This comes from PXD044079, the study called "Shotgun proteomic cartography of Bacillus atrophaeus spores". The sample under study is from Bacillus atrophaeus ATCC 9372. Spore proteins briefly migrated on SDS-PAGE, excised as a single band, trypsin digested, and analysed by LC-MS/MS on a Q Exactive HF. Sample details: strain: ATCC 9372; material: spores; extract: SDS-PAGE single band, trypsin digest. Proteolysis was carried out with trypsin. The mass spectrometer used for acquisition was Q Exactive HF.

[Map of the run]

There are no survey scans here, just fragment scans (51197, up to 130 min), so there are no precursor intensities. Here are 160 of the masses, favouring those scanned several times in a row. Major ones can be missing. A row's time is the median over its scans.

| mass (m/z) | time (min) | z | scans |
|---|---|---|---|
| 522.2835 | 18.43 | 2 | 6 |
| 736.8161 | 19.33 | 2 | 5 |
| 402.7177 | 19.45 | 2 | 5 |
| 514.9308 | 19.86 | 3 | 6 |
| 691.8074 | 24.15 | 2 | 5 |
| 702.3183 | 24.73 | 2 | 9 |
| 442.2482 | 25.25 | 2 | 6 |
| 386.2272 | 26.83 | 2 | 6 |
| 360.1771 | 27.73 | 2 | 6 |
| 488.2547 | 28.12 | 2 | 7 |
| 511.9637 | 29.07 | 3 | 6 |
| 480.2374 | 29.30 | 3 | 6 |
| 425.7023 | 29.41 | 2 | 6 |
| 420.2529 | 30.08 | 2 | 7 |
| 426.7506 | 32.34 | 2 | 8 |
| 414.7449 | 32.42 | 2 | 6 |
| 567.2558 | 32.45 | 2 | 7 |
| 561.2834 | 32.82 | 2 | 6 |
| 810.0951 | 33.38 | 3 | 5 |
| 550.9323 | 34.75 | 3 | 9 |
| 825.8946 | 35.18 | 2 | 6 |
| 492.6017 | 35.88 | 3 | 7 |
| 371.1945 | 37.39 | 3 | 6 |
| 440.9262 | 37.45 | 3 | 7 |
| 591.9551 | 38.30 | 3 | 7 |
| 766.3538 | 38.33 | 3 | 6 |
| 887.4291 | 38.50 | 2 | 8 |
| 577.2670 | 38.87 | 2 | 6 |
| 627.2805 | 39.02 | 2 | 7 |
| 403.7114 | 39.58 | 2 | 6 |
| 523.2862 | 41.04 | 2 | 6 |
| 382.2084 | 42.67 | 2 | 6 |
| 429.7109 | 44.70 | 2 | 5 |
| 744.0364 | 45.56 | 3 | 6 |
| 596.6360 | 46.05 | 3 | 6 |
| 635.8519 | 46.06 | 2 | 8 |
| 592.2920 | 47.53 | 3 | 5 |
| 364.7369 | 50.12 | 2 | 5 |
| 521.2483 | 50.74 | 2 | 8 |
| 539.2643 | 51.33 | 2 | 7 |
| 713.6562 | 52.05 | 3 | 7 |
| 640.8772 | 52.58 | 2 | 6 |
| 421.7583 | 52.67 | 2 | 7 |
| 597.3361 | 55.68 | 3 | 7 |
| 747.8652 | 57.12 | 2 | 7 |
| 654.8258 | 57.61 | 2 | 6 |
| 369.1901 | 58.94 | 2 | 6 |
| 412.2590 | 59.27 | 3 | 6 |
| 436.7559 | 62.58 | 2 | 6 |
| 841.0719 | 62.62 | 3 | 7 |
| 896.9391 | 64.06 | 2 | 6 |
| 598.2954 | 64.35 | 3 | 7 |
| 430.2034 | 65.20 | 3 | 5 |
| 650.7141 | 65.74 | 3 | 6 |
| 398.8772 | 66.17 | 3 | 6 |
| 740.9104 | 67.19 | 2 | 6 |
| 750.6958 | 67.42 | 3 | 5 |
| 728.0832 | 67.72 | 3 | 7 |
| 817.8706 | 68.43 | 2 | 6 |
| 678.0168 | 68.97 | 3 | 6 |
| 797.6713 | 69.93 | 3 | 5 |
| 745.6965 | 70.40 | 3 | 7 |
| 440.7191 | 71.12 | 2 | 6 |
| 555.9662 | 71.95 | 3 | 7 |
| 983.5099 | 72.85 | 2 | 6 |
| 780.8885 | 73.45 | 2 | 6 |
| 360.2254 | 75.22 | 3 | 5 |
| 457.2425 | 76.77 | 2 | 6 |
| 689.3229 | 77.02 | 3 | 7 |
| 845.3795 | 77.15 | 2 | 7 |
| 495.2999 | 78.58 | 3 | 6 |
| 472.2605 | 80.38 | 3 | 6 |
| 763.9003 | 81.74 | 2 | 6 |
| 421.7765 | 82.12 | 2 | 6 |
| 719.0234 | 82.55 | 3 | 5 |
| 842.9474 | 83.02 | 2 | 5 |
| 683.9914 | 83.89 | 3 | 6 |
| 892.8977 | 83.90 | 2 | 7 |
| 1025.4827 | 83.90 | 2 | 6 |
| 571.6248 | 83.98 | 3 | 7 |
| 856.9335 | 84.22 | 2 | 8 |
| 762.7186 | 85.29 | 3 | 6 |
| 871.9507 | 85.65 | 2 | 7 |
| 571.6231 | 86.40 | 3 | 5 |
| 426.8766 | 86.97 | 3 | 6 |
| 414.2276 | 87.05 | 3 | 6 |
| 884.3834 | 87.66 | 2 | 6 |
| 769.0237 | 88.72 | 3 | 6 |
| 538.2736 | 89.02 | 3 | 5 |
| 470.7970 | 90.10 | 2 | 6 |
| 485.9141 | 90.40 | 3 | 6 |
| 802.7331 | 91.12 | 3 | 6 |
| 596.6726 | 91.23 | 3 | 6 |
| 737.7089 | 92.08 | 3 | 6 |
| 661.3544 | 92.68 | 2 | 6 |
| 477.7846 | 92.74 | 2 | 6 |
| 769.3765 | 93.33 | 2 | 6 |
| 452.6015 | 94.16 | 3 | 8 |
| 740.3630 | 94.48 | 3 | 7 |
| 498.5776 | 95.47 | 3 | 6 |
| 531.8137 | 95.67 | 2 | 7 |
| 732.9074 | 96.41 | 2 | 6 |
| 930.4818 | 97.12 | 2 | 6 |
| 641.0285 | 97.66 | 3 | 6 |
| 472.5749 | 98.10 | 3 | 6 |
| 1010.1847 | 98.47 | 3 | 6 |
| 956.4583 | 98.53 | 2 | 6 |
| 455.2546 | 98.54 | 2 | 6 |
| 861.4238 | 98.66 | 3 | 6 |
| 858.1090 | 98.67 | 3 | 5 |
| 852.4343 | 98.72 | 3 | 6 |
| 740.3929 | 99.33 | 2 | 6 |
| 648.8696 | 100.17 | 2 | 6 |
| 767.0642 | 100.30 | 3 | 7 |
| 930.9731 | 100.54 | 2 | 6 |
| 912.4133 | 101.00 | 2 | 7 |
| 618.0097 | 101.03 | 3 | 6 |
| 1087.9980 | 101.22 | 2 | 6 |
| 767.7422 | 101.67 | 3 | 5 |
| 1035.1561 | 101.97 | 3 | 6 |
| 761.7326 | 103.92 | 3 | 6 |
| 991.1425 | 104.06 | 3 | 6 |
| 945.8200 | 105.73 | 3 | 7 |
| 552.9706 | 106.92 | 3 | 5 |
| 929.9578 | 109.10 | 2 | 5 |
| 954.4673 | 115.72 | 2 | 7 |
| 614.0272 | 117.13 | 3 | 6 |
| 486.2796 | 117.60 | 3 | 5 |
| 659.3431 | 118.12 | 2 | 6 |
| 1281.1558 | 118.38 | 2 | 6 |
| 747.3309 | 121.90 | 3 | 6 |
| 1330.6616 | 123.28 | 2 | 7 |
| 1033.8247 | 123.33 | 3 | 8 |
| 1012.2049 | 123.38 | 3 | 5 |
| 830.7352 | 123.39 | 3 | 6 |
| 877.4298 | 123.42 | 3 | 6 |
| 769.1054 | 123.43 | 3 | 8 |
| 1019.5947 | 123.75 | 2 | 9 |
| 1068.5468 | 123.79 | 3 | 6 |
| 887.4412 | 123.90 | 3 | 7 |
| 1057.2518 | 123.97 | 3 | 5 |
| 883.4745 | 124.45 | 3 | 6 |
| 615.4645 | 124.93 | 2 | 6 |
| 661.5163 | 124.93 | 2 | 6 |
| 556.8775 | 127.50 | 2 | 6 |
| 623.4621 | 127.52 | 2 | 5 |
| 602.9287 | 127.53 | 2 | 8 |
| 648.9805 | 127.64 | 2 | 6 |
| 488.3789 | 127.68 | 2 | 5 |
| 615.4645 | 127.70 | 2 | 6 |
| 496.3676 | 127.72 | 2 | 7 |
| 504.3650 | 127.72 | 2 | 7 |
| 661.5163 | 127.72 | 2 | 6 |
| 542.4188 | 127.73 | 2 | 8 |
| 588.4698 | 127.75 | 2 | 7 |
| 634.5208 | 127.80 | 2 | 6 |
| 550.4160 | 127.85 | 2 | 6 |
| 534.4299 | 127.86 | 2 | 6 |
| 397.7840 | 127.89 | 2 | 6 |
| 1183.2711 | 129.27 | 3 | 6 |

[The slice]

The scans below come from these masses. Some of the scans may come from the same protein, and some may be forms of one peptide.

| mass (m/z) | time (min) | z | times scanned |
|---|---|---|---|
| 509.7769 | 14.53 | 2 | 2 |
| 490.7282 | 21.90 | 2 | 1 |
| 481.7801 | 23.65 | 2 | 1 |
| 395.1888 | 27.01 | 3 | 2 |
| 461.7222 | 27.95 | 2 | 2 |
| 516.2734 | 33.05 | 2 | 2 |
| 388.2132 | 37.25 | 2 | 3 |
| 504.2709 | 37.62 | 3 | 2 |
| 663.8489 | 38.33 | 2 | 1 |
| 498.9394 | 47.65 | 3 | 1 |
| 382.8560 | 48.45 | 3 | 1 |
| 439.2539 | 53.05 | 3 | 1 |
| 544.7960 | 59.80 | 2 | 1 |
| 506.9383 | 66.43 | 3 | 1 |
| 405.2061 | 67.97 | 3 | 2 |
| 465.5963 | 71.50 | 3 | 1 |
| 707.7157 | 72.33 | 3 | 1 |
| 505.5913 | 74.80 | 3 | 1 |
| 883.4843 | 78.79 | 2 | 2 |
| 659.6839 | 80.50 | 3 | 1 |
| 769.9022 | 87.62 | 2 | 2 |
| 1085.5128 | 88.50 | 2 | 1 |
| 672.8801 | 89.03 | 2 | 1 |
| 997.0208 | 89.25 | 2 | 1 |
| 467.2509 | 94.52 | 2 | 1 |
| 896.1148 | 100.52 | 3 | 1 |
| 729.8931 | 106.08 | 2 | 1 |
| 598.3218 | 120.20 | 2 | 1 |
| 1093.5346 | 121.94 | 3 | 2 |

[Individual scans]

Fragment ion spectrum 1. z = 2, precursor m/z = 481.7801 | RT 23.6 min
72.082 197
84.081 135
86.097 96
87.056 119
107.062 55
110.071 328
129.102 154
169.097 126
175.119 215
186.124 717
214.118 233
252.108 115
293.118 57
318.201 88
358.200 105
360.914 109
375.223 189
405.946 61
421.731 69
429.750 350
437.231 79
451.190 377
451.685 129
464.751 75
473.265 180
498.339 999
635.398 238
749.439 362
Best hit: NVNHPLIR 99%
From: Squalene-hopene cyclase (BATR1942_08330, A0ABM5LXG9)
Identified fragments: 72.082 Imm-V; 86.097 Imm-L/I; 87.056 a1; 110.071 Imm-H; 175.119 y1; 186.124 a2; 214.118 b2; 252.108 internal-NH; 318.201 y5²⁺; 375.223 y6²⁺; 473.265 p-NH3²⁺; 498.339 y4; 635.398 y5; 749.439 y6

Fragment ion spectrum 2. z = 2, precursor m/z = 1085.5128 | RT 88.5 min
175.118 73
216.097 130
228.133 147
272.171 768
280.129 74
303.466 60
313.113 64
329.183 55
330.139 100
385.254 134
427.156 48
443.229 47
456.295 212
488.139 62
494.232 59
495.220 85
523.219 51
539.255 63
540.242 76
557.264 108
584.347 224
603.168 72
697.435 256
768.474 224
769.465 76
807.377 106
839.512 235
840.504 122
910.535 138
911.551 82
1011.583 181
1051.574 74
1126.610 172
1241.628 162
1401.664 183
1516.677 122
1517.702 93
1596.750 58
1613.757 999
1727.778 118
Best hit: INTNNPDC[Carbamidomethyl]DDTAAALQAIPR 99%
From: Squalene-hopene cyclase (BATR1942_08330, A0ABM5LXG9)
Identified fragments: 175.118 y1; 216.097 internal-NT; 228.133 b2; 272.171 y2; 329.183 b3; 330.139 internal-NTN; 385.254 y3; 443.229 b4; 456.295 y4; 488.139 internal-PDC[Carbamidomethyl]D; 539.255 b5-H2O; 540.242 b5-NH3; 557.264 b5; 584.347 y5; 603.168 internal-PDC[Carbamidomethyl]DD; 697.435 y6; 768.474 y7; 807.377 y15²⁺; 839.512 y8; 910.535 y9; 1011.583 y10; 1126.610 y11; 1241.628 y12; 1401.664 y13; 1516.677 y14; 1596.750 y15-NH3; 1613.757 y15; 1727.778 y16

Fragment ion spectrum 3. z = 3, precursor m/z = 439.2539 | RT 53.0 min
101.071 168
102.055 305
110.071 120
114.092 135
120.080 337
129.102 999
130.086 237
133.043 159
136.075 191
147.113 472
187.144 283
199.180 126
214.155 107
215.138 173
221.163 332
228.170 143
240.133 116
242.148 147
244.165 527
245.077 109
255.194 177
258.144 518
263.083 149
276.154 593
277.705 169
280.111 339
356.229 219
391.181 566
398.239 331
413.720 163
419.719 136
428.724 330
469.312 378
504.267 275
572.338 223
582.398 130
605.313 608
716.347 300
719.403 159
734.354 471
Best hit: VKQILETIDEK 99%
From: Dihydrolipoamide acetyltransferase component of pyruvate dehydrogenase complex (BATR1942_10320, A0ABM5LYI3)
Identified fragments: 101.071 Imm-Q; 102.055 Imm-E; 129.102 y1-H2O; 130.086 y1-NH3; 147.113 y1; 187.144 internal-TI-CO; 214.155 internal-QI-CO; 215.138 internal-TI; 228.170 b2; 242.148 internal-QI; 245.077 internal-DE; 258.144 y2-H2O; 276.154 y2; 356.229 b3; 391.181 y3; 469.312 b4; 504.267 y4; 582.398 b5; 605.313 y5; 716.347 y6-H2O; 734.354 y6

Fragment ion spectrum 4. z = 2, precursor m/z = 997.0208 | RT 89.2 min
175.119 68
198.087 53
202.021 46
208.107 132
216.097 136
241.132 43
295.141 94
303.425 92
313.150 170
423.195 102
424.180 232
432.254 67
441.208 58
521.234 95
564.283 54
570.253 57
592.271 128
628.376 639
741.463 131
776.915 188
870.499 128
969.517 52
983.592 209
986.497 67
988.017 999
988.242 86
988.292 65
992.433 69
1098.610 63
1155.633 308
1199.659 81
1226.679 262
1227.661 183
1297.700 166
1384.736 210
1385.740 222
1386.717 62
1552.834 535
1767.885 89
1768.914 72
Best hit: QPSQPASAAGDIEIPVTGVR 99%
From: Dihydrolipoamide acetyltransferase component of pyruvate dehydrogenase complex (BATR1942_10320, A0ABM5LYI3)
Identified fragments: 175.119 y1; 198.087 internal-SQ-H2O; 208.107 b2-H2O; 216.097 internal-SQ; 295.141 b3-H2O; 313.150 b3; 423.195 b4-H2O; 424.180 b4-NH3; 432.254 y4; 441.208 b4; 521.234 b5-NH3; 592.271 b6-NH3; 628.376 y6; 741.463 y7; 776.915 y16²⁺; 870.499 y8; 983.592 y9; 988.017 p-H2O²⁺; 992.433 b11-H2O; 1098.610 y10; 1155.633 y11; 1226.679 y12; 1297.700 y13; 1384.736 y14; 1385.740 y14+i; 1552.834 y16

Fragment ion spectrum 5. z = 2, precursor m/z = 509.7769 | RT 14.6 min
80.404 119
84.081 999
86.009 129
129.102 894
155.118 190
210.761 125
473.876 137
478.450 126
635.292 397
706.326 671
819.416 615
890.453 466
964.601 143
Best hit: KAIASNMQR 99%
From: Dihydrolipoamide acetyltransferase component of pyruvate dehydrogenase complex (BATR1942_10320, A0ABM5LYI3)
Identified fragments: 84.081 Imm-K-NH3; 635.292 y5; 706.326 y6; 819.416 y7; 890.453 y8

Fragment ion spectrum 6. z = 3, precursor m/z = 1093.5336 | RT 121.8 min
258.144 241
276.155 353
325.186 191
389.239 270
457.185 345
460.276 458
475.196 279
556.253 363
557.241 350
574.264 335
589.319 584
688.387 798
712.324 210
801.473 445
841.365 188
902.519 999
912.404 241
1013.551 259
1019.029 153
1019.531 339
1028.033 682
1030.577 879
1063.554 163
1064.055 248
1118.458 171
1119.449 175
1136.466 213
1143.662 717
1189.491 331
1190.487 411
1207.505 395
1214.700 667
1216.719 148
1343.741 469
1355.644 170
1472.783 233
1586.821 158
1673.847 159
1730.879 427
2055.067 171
Best hit: no confident match
Seems to contain ions of: GM[Oxidation]NTAVGDEGGFAPNLGSNEEALQTIVEAIEK (3+), giving 276.155 y2; 389.239 y3; 460.276 y4; 589.319 y5; 688.387 y6; 801.473 y7; 902.519 y8; 1030.577 y9; 1143.662 y10; 1214.700 y11; 1343.741 y12; 1472.783 y13; 1586.821 y14; 1730.879 y16; 2055.067 y19

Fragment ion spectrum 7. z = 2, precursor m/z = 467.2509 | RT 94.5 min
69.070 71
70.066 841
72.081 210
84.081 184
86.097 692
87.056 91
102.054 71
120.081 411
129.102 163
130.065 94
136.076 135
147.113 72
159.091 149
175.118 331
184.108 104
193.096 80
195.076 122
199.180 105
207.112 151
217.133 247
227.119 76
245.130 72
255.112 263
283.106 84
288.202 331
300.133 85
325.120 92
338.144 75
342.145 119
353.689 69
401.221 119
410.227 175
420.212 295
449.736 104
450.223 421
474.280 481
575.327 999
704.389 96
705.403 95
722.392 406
Best hit: NPFTWLR 99%
From: Squalene-hopene cyclase (BATR1942_08330, A0ABM5LXG9)
Identified fragments: 70.066 Imm-P; 86.097 Imm-L/I; 87.056 a1; 120.081 Imm-F; 159.091 Imm-W; 175.118 y1; 184.108 a2; 195.076 b2-NH3; 288.202 y2; 342.145 b3-NH3; 401.221 y6-H2O²⁺; 410.227 y6²⁺; 474.280 y3; 575.327 y4; 704.389 y5-H2O; 722.392 y5

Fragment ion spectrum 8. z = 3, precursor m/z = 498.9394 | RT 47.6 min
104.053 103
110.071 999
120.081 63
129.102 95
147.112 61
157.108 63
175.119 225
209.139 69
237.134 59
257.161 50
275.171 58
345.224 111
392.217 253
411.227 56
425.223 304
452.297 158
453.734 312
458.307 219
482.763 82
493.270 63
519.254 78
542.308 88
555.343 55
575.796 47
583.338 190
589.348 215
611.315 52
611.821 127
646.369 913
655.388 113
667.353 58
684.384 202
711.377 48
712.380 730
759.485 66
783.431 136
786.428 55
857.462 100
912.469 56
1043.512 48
Best hit: RPVVMEHGMIAVR 99%
From: Dihydrolipoamide acetyltransferase component of pyruvate dehydrogenase complex (BATR1942_10320, A0ABM5LYI3)
Identified fragments: 104.053 Imm-M; 110.071 Imm-H; 157.108 y1-H2O; 175.119 y1; 237.134 b2-NH3; 257.161 y2-NH3; 345.224 y3; 392.217 y7²⁺; 425.223 b7²⁺; 452.297 b4; 453.734 b8²⁺; 458.307 y4; 519.254 b9²⁺; 555.343 a5; 575.796 b10²⁺; 583.338 b5; 589.348 y5; 611.315 b11²⁺; 646.369 y6; 684.384 a6; 712.380 b6; 783.431 y7; 912.469 y8; 1043.512 y9

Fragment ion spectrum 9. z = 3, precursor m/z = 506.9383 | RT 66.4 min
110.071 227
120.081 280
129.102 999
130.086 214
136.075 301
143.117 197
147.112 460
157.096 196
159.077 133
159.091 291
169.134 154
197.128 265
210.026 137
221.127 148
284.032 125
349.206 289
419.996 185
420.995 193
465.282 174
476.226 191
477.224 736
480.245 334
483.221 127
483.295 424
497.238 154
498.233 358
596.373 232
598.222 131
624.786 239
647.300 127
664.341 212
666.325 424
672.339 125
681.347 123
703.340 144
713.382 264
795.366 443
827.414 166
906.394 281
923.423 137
Best hit: ASKPVIQEWMTTK 99%
From: Pseudouridine synthase (BATR1942_02200, A0ABM5LU86)
Identified fragments: 129.102 y1-H2O; 130.086 y1-NH3; 147.112 y1; 159.077 b2; 159.091 Imm-W; 349.206 y3; 465.282 b5-H2O; 480.245 y4; 483.295 b5; 596.373 b6; 666.325 y5; 795.366 y6; 906.394 y7-NH3; 923.423 y7

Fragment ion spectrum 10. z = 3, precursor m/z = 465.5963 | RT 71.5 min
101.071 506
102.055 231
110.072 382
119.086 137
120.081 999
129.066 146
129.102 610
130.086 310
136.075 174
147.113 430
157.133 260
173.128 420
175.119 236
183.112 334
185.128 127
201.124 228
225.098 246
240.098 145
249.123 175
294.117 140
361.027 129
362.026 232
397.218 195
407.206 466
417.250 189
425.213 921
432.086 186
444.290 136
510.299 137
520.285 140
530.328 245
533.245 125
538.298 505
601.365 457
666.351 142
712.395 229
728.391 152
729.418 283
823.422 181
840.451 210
Best hit: HSSIIQQALNGVK 99%
From: Squalene-hopene cyclase (BATR1942_08330, A0ABM5LXG9)
Identified fragments: 101.071 Imm-Q; 110.072 Imm-H; 129.102 y1-H2O; 130.086 y1-NH3; 147.113 y1; 157.133 internal-AL-CO; 173.128 internal-SI-CO; 183.112 internal-SI-H2O; 185.128 internal-AL; 201.124 internal-SI; 225.098 b2; 294.117 b3-H2O; 397.218 a4; 407.206 b4-H2O; 425.213 b4; 510.299 a5; 520.285 b5-H2O; 530.328 y5; 538.298 b5; 601.365 y6; 666.351 b6; 712.395 y7-NH3; 729.418 y7; 840.451 y8-NH3

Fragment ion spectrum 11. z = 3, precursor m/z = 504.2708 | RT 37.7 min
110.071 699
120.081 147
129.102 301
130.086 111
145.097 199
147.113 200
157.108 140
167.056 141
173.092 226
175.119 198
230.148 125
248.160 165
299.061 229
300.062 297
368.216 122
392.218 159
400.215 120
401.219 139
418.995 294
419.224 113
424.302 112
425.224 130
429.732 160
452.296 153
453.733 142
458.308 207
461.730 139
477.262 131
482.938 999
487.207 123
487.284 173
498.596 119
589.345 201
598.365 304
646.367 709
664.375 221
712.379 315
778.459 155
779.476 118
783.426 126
Against scan 8, this peptide measures about 15.99 Da heavier. Shared peaks include scan 8's b4, y1, y4, y5, y6, y7 and y7²⁺. Shifted by that mass, divided by the ion's charge: that scan's b8²⁺ to 461.730.
Best hit: RPVVM[Oxidation]EHGMIAVR 98%
From: Dihydrolipoamide acetyltransferase component of pyruvate dehydrogenase complex (BATR1942_10320, A0ABM5LYI3)
Identified fragments: 110.071 Imm-H; 157.108 y1-H2O; 175.119 y1; 392.218 y7²⁺; 424.302 a4; 452.296 b4; 458.308 y4; 461.730 b8²⁺; 482.938 p-CH4SO³⁺; 498.596 p-NH3³⁺; 589.345 y5; 646.367 y6; 664.375 b6-CH4SO; 783.426 y7

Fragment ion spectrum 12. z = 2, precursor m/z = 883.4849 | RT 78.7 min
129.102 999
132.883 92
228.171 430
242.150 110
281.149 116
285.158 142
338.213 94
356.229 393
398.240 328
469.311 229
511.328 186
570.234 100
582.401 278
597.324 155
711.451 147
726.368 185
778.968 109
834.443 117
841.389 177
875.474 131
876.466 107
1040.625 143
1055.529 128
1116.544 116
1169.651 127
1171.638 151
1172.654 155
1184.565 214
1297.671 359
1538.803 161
Relative to scan 3, this peptide measures about 450.22 Da heavier. Shared peaks include scan 3's b2, b3, b4 and b5. Moved by the same mass: that scan's y1 to 597.324 (y5 here), y2 to 726.368 (y6 here), y3 to 841.389 (y7 here), y5 to 1055.529 (y9 here), y6 to 1184.565 (y10 here).
Best hit: VKQILETIDEKTSVY 99%
From: Dihydrolipoamide acetyltransferase component of pyruvate dehydrogenase complex (BATR1942_10320, A0ABM5LYI3)
Identified fragments: 228.171 b2; 242.150 internal-QI; 281.149 y2; 338.213 b3-H2O; 356.229 b3; 398.240 b7-NH3²⁺; 469.311 b4; 582.401 b5; 597.324 y5; 711.451 b6; 726.368 y6; 841.389 y7; 1055.529 y9; 1169.651 b10; 1184.565 y10; 1297.671 y11; 1538.803 y13

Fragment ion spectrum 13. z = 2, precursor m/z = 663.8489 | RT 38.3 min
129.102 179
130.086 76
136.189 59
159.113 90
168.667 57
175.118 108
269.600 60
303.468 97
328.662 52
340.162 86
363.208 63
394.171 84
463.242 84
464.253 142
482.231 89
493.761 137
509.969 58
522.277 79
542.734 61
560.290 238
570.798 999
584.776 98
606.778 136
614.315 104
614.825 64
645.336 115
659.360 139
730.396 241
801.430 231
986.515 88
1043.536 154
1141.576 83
Best hit: VSPGGQAAVTHFR 99%
From: Pseudouridine synthase (BATR1942_02200, A0ABM5LU86)
Identified fragments: 159.113 a2; 175.118 y1; 340.162 internal-PGGQ; 493.761 y9²⁺; 522.277 y10²⁺; 560.290 y4; 570.798 y11²⁺; 614.315 y12²⁺; 659.360 y5; 730.396 y6; 801.430 y7; 986.515 y9; 1043.536 y10

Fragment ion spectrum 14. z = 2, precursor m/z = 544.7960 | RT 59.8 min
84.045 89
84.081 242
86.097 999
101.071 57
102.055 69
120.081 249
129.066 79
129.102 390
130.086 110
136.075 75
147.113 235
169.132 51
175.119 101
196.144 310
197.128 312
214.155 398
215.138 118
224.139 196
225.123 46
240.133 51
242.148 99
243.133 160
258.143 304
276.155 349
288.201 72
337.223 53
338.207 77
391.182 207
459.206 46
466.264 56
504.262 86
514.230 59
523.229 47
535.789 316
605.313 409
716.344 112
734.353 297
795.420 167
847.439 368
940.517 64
Against scan 3, this peptide measures about 227.16 Da lighter. The peaks in common include that scan's y1, y2, y3, y4, y5 and y6. Shifted by that mass: that scan's b4 to 242.148 (b2 here).
Best hit: QILETIDEK 99%
From: Dihydrolipoamide acetyltransferase component of pyruvate dehydrogenase complex (BATR1942_10320, A0ABM5LYI3)
Identified fragments: 84.045 Imm-E-H2O; 84.081 Imm-K-NH3; 86.097 Imm-L/I; 101.071 a1; 102.055 Imm-E; 129.102 y1-H2O; 130.086 y1-NH3; 147.113 y1; 197.128 internal-TI-H2O; 214.155 a2; 215.138 internal-TI; 224.139 b2-H2O; 225.123 b2-NH3; 242.148 b2; 243.133 internal-LE; 258.143 y2-H2O; 276.155 y2; 337.223 b3-H2O; 338.207 b3-NH3; 391.182 y3; 459.206 internal-ETID; 466.264 b4-H2O; 504.262 y4; 535.789 p-H2O²⁺; 605.313 y5; 716.344 y6-H2O; 734.353 y6; 795.420 b7-H2O; 847.439 y7

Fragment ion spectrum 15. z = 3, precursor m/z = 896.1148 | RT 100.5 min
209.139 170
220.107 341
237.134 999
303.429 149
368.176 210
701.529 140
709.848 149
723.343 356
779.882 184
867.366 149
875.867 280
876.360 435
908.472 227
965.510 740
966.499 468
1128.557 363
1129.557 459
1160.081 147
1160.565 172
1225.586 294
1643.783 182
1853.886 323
Best hit: VHMASIGHPLTGDELYGGSTFILDR 90%
From: Pseudouridine synthase (BATR1942_02200, A0ABM5LU86)
Identified fragments: 209.139 a2; 220.107 b4²⁺; 237.134 b2; 368.176 b3; 723.343 b14²⁺; 779.882 b15²⁺; 908.472 y8; 965.510 y9; 1128.557 y10; 1129.557 y10+i; 1160.081 y22²⁺; 1225.586 y23²⁺; 1643.783 y15; 1853.886 y17

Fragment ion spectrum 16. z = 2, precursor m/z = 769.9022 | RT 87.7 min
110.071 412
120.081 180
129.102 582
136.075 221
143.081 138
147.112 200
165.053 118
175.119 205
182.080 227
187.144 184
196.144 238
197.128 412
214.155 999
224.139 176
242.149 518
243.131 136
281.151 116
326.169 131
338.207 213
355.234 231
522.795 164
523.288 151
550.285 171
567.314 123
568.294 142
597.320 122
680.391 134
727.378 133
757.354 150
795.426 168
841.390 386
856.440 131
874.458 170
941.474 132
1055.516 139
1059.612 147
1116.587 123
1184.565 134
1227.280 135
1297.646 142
Against scan 12, this peptide measures about 227.17 Da lighter. The peaks in common include that scan's y2, y5, y7, y9, y10 and y11. Shifted by that mass: scan 12's b4 to 242.149 (b2 here), b5 to 355.234 (b3 here).
Best hit: QILETIDEKTSVY 99%
From: Dihydrolipoamide acetyltransferase component of pyruvate dehydrogenase complex (BATR1942_10320, A0ABM5LYI3)
Identified fragments: 136.075 Imm-Y; 182.080 y1; 214.155 a2; 224.139 b2-H2O; 242.149 b2; 243.131 internal-LE; 281.151 y2; 338.207 b3-NH3; 355.234 b3; 567.314 b5-H2O; 568.294 b5-NH3; 597.320 y5; 680.391 b6-H2O; 795.426 b7-H2O; 841.390 y7; 1055.516 y9; 1184.565 y10; 1297.646 y11

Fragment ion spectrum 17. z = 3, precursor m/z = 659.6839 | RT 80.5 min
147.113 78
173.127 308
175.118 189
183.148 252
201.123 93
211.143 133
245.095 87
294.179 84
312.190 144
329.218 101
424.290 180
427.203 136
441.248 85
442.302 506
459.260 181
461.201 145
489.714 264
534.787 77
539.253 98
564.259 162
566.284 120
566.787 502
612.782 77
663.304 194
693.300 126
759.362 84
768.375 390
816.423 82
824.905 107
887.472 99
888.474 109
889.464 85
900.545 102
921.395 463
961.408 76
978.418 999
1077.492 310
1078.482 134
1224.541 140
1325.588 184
Best hit: SLKLPITFVGPMEHHDR 99%
From: Enzyme with sugar binding fold protein (BATR1942_12730, A0ABM5M033)
Identified fragments: 173.127 a2; 175.118 y1; 183.148 internal-LP-CO; 201.123 b2; 211.143 internal-LP; 312.190 b3-NH3; 329.218 b3; 424.290 b4-H2O; 427.203 y3; 442.302 b4; 459.260 internal-PITF; 461.201 y7²⁺; 489.714 y8²⁺; 539.253 y9²⁺; 564.259 y4; 612.782 y10²⁺; 663.304 y11²⁺; 693.300 y5; 759.362 y13-H2O²⁺; 768.375 y13²⁺; 824.905 y14²⁺; 900.545 b8; 921.395 y7; 961.408 y8-NH3; 978.418 y8; 1077.492 y9; 1224.541 y10; 1325.588 y11

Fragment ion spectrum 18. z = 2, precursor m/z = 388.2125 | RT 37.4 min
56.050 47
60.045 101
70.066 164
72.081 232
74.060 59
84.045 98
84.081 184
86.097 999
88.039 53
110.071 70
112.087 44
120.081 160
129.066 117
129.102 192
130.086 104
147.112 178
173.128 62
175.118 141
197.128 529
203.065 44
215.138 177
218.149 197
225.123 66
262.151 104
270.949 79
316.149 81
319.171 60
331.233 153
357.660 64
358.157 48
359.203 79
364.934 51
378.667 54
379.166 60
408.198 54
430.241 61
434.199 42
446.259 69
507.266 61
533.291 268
Best hit: EISDLAK 99%
From: Dihydrolipoamide acetyltransferase component of pyruvate dehydrogenase complex (BATR1942_10320, A0ABM5LYI3)
Identified fragments: 60.045 Imm-S; 84.045 Imm-E-H2O; 84.081 Imm-K-NH3; 86.097 Imm-L/I; 88.039 Imm-D; 129.102 y1-H2O; 130.086 y1-NH3; 147.112 y1; 203.065 internal-SD; 215.138 a2; 218.149 y2; 225.123 b2-H2O; 316.149 internal-ISD; 331.233 y3; 446.259 y4; 533.291 y5

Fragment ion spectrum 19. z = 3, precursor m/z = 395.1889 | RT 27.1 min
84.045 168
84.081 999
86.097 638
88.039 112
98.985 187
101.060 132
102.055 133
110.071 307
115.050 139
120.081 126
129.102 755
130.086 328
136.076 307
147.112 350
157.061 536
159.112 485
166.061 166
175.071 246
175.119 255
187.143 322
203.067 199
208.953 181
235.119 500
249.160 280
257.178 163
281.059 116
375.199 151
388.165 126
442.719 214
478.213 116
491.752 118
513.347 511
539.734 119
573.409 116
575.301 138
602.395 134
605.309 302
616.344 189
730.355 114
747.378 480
Best hit: SDPHMIQAER 99%
From: Squalene-hopene cyclase (BATR1942_08330, A0ABM5LXG9)
Identified fragments: 84.045 Imm-E-H2O; 86.097 Imm-L/I; 88.039 Imm-D; 102.055 Imm-E; 110.071 Imm-H; 175.071 a2; 175.119 y1; 203.067 b2; 375.199 y3; 442.719 y7²⁺; 616.344 y5; 730.355 y6-NH3; 747.378 y6

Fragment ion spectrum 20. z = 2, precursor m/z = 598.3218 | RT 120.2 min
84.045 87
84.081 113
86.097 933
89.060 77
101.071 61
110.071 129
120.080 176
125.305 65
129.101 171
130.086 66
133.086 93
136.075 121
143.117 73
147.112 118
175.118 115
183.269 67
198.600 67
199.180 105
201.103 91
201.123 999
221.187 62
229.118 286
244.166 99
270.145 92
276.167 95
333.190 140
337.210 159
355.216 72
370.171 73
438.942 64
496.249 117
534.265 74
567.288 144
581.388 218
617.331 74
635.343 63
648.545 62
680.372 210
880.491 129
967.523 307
Best hit: DLSSILAYWK 99%
From: Squalene-hopene cyclase (BATR1942_08330, A0ABM5LXG9)
Identified fragments: 84.081 Imm-K-NH3; 86.097 Imm-L/I; 129.101 y1-H2O; 130.086 y1-NH3; 136.075 Imm-Y; 147.112 y1; 201.123 a2; 229.118 b2; 333.190 y2; 496.249 y3; 534.265 internal-LAYW; 567.288 y4; 680.372 y5; 880.491 y7; 967.523 y8

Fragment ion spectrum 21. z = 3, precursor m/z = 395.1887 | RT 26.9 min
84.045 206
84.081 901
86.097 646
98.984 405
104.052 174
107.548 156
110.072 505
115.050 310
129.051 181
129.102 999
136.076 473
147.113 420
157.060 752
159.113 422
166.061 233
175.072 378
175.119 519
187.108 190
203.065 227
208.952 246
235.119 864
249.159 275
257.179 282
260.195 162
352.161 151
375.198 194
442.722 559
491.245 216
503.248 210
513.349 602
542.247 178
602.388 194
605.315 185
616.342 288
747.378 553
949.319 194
Same precursor as scan 19 and at about the same time. The peaks in common include that scan's b2, y1, y3, y5, y6 and y7²⁺.
Best hit: SDPHMIQAER 99%
From: Squalene-hopene cyclase (BATR1942_08330, A0ABM5LXG9)
Identified fragments: 84.045 Imm-E-H2O; 86.097 Imm-L/I; 104.052 Imm-M; 110.072 Imm-H; 175.072 a2; 175.119 y1; 203.065 b2; 375.198 y3; 442.722 y7²⁺; 491.245 y8²⁺; 503.248 y4; 616.342 y5; 747.378 y6

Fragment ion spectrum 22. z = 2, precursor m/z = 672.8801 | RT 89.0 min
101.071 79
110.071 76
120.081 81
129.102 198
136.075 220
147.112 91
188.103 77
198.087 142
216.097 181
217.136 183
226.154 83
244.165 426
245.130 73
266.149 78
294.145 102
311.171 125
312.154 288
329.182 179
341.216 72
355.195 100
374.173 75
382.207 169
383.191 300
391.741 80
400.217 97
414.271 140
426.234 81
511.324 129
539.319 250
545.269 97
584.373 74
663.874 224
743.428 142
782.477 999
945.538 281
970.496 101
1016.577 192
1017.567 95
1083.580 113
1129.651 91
Best hit: QSLAYPTGIGLPK 99%
From: Squalene-hopene cyclase (BATR1942_08330, A0ABM5LXG9)
Identified fragments: 101.071 a1; 129.102 y1-H2O; 136.075 Imm-Y; 147.112 y1; 188.103 a2; 198.087 b2-H2O; 216.097 b2; 226.154 y2-H2O; 244.165 y2; 311.171 b3-H2O; 312.154 b3-NH3; 329.182 b3; 341.216 internal-GIGL; 382.207 b4-H2O; 383.191 b4-NH3; 391.741 y8²⁺; 400.217 b4; 414.271 y4; 426.234 internal-PTGIG; 539.319 internal-PTGIGL; 545.269 b5-H2O; 584.373 y6; 663.874 p-H2O²⁺; 782.477 y8; 945.538 y9; 970.496 b10-H2O; 1016.577 y10; 1083.580 b11-H2O; 1129.651 y11

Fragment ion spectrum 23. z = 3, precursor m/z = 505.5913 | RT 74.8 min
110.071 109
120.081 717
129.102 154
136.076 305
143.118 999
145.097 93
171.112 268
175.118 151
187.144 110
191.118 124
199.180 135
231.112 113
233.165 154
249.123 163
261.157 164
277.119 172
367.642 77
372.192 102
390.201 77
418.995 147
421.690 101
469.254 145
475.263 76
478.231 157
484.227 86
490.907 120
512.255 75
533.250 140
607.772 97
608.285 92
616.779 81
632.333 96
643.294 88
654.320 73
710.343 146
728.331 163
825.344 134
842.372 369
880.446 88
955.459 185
Best hit: GLEFLINSENHNK 99%
From: Squalene-hopene cyclase (BATR1942_08330, A0ABM5LXG9)
Identified fragments: 110.071 Imm-H; 120.081 Imm-F; 129.102 y1-H2O; 143.118 a2; 171.112 b2; 249.123 internal-EF-CO; 261.157 y2; 277.119 internal-EF; 372.192 internal-LEF-H2O; 390.201 internal-LEF; 421.690 y7²⁺; 478.231 y8²⁺; 512.255 y4; 728.331 y6; 825.344 y7-NH3; 842.372 y7; 955.459 y8

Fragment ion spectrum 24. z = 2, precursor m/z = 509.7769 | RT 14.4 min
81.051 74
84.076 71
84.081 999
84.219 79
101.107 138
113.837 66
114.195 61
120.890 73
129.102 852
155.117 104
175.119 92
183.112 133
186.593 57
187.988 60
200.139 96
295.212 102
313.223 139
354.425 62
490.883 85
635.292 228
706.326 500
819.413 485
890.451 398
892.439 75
The same precursor as scan 5 and at about the same time. Recurring here: scan 5's y5, y6, y7 and y8.
Best hit: KAIASNMQR 99%
From: Dihydrolipoamide acetyltransferase component of pyruvate dehydrogenase complex (BATR1942_10320, A0ABM5LYI3)
Identified fragments: 84.081 Imm-K-NH3; 101.107 a1; 175.119 y1; 183.112 b2-NH3; 200.139 b2; 295.212 b3-H2O; 313.223 b3; 635.292 y5; 706.326 y6; 819.413 y7; 890.451 y8

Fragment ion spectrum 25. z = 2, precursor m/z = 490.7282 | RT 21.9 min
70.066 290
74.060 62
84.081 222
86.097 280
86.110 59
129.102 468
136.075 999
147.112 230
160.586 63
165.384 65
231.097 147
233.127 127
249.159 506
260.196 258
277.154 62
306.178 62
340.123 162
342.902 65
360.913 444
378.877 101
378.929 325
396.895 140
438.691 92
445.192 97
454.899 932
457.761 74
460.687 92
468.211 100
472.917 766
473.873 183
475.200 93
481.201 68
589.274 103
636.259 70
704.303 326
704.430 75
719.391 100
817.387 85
Best hit: YLDSHMSK 99%
From: Squalene-hopene cyclase (BATR1942_08330, A0ABM5LXG9)
Identified fragments: 84.081 Imm-K-NH3; 86.097 Imm-L/I; 129.102 y1-H2O; 136.075 Imm-Y; 147.112 y1; 249.159 a2; 277.154 b2; 340.123 internal-DSH; 589.274 y5; 704.303 y6; 817.387 y7

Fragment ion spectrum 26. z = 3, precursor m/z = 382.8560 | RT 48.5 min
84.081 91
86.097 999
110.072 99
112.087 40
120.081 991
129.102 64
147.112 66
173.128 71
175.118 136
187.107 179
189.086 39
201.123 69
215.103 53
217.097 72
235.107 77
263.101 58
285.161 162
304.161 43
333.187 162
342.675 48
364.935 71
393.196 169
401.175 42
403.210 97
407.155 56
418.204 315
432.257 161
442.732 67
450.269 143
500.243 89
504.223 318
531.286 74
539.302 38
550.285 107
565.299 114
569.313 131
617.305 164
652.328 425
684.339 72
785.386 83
Best hit: FDVTDHVTGR 99%
From: DUF2553 family protein (BATR1942_14315, A0ABM5M0M6)
Identified fragments: 110.072 Imm-H; 112.087 Imm-R-NH3; 120.081 Imm-F; 173.128 internal-VT-CO; 175.118 y1; 187.107 internal-DV-CO; 201.123 internal-VT; 215.103 internal-DV; 235.107 a2; 263.101 b2; 285.161 y5²⁺; 333.187 y3; 342.675 y6²⁺; 393.196 y7²⁺; 432.257 y4; 442.732 y8²⁺; 500.243 y9²⁺; 569.313 y5; 684.339 y6; 785.386 y7
Probably co-isolated: TRMDLLNER (3+), giving 304.161 y2; 418.204 y3; 504.223 b4; 531.286 y4; 617.305 b5

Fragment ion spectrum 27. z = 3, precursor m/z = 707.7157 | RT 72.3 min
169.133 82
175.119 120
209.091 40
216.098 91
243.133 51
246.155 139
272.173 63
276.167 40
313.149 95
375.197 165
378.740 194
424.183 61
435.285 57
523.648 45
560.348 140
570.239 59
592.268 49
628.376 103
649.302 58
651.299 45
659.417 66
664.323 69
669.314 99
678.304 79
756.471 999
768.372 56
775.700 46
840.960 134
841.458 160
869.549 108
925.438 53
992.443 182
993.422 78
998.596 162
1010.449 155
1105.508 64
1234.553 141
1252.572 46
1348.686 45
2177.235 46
Relative to scan 4, this peptide measures about 128.10 Da heavier. Recurring here: scan 4's b3. Shifted by that mass, divided by the ion's charge: that scan's y4 to 560.348 (y5 here), y6 to 756.471 (y7 here), y7 to 869.549 (y8 here), y8 to 998.596 (y9 here), y16²⁺ to 840.960 (y17²⁺ here).
Best hit: QPSQPASAAGDIEIPVTGVRK 90%
From: Dihydrolipoamide acetyltransferase component of pyruvate dehydrogenase complex (BATR1942_10320, A0ABM5LYI3)
Identified fragments: 209.091 b2-NH3; 216.098 internal-SQ; 243.133 internal-IE; 313.149 b3; 378.740 y7²⁺; 424.183 b4-NH3; 435.285 y8²⁺; 560.348 y5; 592.268 b6-NH3; 659.417 y6; 756.471 y7; 840.960 y17²⁺; 841.458 y17²⁺+i; 869.549 y8; 992.443 b11-H2O; 993.422 b11-NH3; 998.596 y9; 1010.449 b11; 1105.508 b12-H2O; 1234.553 b13-H2O; 1252.572 b13

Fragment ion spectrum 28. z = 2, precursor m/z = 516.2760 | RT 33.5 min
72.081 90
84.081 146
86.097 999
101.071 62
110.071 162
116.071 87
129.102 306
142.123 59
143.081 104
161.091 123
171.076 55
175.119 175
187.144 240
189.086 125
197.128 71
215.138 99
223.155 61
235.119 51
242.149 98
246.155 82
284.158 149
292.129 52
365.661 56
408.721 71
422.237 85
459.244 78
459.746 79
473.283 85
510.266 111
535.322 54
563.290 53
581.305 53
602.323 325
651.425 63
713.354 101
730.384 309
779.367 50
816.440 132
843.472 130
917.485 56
Best hit: STLQEQVAR 99%
From: Squalene-hopene cyclase (BATR1942_08330, A0ABM5LXG9)
Identified fragments: 72.081 Imm-V; 86.097 Imm-L/I; 101.071 Imm-Q; 161.091 a2; 171.076 b2-H2O; 175.119 y1; 187.144 internal-TL-CO; 189.086 b2; 197.128 internal-TL-H2O; 215.138 internal-TL; 242.149 internal-LQ; 246.155 y2; 284.158 b3-H2O; 422.237 y7²⁺; 473.283 y4; 602.323 y5; 713.354 y6-NH3; 730.384 y6; 843.472 y7

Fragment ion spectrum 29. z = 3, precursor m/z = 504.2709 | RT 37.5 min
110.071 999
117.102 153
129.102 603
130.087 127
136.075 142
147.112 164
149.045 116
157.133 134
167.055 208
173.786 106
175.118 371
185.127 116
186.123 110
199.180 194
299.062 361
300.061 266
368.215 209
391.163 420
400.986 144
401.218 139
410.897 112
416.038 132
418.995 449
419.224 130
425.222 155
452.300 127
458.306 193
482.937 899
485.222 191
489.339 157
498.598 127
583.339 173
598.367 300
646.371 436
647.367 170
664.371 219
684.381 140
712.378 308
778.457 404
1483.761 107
The same precursor as scan 11 and at about the same time. A modification may sit on another residue here, which would move the fragments between the two sites. Recurring here: that scan's b4, y1 and y4.
Best hit: RPVVMEHGM[Oxidation]IAVR 95%
From: Dihydrolipoamide acetyltransferase component of pyruvate dehydrogenase complex (BATR1942_10320, A0ABM5LYI3)
Identified fragments: 110.071 Imm-H; 175.118 y1; 425.222 b7²⁺; 452.300 b4; 458.306 y4; 482.937 p-CH4SO³⁺; 498.598 p-NH3³⁺; 583.339 b5; 598.367 y6-CH4SO; 684.381 a6; 712.378 b6

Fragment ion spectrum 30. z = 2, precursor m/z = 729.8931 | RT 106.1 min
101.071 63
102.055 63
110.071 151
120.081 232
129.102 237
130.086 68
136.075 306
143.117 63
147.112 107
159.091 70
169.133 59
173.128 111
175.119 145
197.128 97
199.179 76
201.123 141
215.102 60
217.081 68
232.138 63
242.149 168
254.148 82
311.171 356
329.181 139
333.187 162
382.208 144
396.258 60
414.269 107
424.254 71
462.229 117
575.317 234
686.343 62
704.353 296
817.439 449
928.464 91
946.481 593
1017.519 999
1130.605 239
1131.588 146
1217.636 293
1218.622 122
Best hit: AGLSLAELELETGR 99%
From: Pseudouridine synthase (BATR1942_02200, A0ABM5LU86)
Identified fragments: 101.071 a2; 102.055 Imm-E; 173.128 internal-LS-CO; 175.119 y1; 201.123 internal-LS; 232.138 y2; 242.149 b3; 311.171 b4-H2O; 329.181 b4; 333.187 y3; 424.254 b5-H2O; 462.229 y4; 575.317 y5; 686.343 y6-H2O; 704.353 y6; 817.439 y7; 928.464 y8-H2O; 946.481 y8; 1017.519 y9; 1130.605 y10; 1217.636 y11

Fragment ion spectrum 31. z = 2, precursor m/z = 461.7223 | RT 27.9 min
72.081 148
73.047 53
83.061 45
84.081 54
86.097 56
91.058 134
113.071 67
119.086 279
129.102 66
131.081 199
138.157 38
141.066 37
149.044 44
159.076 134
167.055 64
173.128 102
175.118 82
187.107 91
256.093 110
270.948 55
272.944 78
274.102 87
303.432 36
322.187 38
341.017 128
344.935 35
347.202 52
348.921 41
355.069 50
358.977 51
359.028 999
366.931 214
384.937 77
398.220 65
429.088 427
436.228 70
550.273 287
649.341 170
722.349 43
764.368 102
Best hit: ASDVNNFR 99%
From: Enzyme with sugar binding fold protein (BATR1942_12730, A0ABM5M033)
Identified fragments: 72.081 Imm-V; 131.081 a2; 141.066 b2-H2O; 159.076 b2; 175.118 y1; 256.093 b3-H2O; 274.102 b3; 322.187 y2; 436.228 y3; 550.273 y4; 649.341 y5; 764.368 y6

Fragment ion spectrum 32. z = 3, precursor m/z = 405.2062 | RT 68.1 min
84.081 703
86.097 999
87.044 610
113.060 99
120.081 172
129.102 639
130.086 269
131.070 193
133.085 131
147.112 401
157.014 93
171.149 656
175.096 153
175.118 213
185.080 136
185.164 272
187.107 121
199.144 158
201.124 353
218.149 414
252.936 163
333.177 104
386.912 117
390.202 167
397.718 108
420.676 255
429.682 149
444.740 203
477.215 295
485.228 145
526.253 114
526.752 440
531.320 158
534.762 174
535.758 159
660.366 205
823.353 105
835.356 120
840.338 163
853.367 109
Best hit: unknown

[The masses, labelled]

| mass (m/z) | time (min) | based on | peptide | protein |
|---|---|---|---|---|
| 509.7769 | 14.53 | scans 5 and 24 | KAIASNMQR | Dihydrolipoamide acetyltransferase component of pyruvate dehydrogenase complex (A0ABM5LYI3) |
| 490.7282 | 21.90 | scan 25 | YLDSHMSK | Squalene-hopene cyclase (A0ABM5LXG9) |
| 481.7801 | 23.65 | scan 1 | NVNHPLIR | Squalene-hopene cyclase (A0ABM5LXG9) |
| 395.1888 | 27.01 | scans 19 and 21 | SDPHMIQAER | Squalene-hopene cyclase (A0ABM5LXG9) |
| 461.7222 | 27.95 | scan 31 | ASDVNNFR | Enzyme with sugar binding fold protein (A0ABM5M033) |
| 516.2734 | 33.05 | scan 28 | STLQEQVAR | Squalene-hopene cyclase (A0ABM5LXG9) |
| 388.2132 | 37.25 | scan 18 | EISDLAK | Dihydrolipoamide acetyltransferase component of pyruvate dehydrogenase complex (A0ABM5LYI3) |
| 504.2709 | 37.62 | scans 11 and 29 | RPVVM[Oxidation]EHGMIAVR | Dihydrolipoamide acetyltransferase component of pyruvate dehydrogenase complex (A0ABM5LYI3) |
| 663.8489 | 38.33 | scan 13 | VSPGGQAAVTHFR | Pseudouridine synthase (A0ABM5LU86) |
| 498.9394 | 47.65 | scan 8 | RPVVMEHGMIAVR | Dihydrolipoamide acetyltransferase component of pyruvate dehydrogenase complex (A0ABM5LYI3) |
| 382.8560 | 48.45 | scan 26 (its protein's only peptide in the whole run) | FDVTDHVTGR | DUF2553 family protein (A0ABM5M0M6) (rests on one peptide) |
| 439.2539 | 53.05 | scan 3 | VKQILETIDEK | Dihydrolipoamide acetyltransferase component of pyruvate dehydrogenase complex (A0ABM5LYI3) |
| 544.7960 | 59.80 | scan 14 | QILETIDEK | Dihydrolipoamide acetyltransferase component of pyruvate dehydrogenase complex (A0ABM5LYI3) |
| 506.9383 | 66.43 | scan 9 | ASKPVIQEWMTTK | Pseudouridine synthase (A0ABM5LU86) |
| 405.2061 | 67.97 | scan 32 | unknown | - |
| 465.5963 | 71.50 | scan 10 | HSSIIQQALNGVK | Squalene-hopene cyclase (A0ABM5LXG9) |
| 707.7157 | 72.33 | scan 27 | QPSQPASAAGDIEIPVTGVRK | Dihydrolipoamide acetyltransferase component of pyruvate dehydrogenase complex (A0ABM5LYI3) |
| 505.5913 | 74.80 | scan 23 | GLEFLINSENHNK | Squalene-hopene cyclase (A0ABM5LXG9) |
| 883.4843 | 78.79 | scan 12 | VKQILETIDEKTSVY | Dihydrolipoamide acetyltransferase component of pyruvate dehydrogenase complex (A0ABM5LYI3) |
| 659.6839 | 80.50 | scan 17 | SLKLPITFVGPMEHHDR | Enzyme with sugar binding fold protein (A0ABM5M033) |
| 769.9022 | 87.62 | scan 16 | QILETIDEKTSVY | Dihydrolipoamide acetyltransferase component of pyruvate dehydrogenase complex (A0ABM5LYI3) |
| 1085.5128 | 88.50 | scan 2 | INTNNPDC[Carbamidomethyl]DDTAAALQAIPR | Squalene-hopene cyclase (A0ABM5LXG9) |
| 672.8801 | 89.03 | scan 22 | QSLAYPTGIGLPK | Squalene-hopene cyclase (A0ABM5LXG9) |
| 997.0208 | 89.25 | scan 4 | QPSQPASAAGDIEIPVTGVR | Dihydrolipoamide acetyltransferase component of pyruvate dehydrogenase complex (A0ABM5LYI3) |
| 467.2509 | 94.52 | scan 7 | NPFTWLR | Squalene-hopene cyclase (A0ABM5LXG9) |
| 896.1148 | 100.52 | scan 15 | VHMASIGHPLTGDELYGGSTFILDR | Pseudouridine synthase (A0ABM5LU86) |
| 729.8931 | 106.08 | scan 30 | AGLSLAELELETGR | Pseudouridine synthase (A0ABM5LU86) |
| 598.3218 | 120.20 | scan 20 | DLSSILAYWK | Squalene-hopene cyclase (A0ABM5LXG9) |
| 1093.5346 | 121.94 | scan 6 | unknown | - |

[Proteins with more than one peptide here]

- Scans 1, 2, 7, 10, 19, 20, 21, 22, 23, 25 and 28: 10 peptides of Squalene-hopene cyclase (BATR1942_08330, A0ABM5LXG9). These scans cover residues 2-10, 106-115, 196-210, 218-227, 280-292, 368-387, 417-424 and 573-598 of its 629 residues.
- Scans 3, 4, 5, 8, 11, 12, 14, 16, 18, 24, 27 and 29: 9 peptides of Dihydrolipoamide acetyltransferase component of pyruvate dehydrogenase complex (BATR1942_10320, A0ABM5LYI3). These scans cover residues 180-208, 312-318, 368-380 and 406-420 of its 420 residues.
- Scans 9, 13, 15 and 30: 4 peptides of Pseudouridine synthase (BATR1942_02200, A0ABM5LU86). These scans cover residues 31-43, 201-213, 221-234 and 240-264 of its 303 residues.
- Scans 17 and 31: 2 peptides of Enzyme with sugar binding fold protein (BATR1942_12730, A0ABM5M033). These scans cover residues 25-41 and 63-70 of its 148 residues.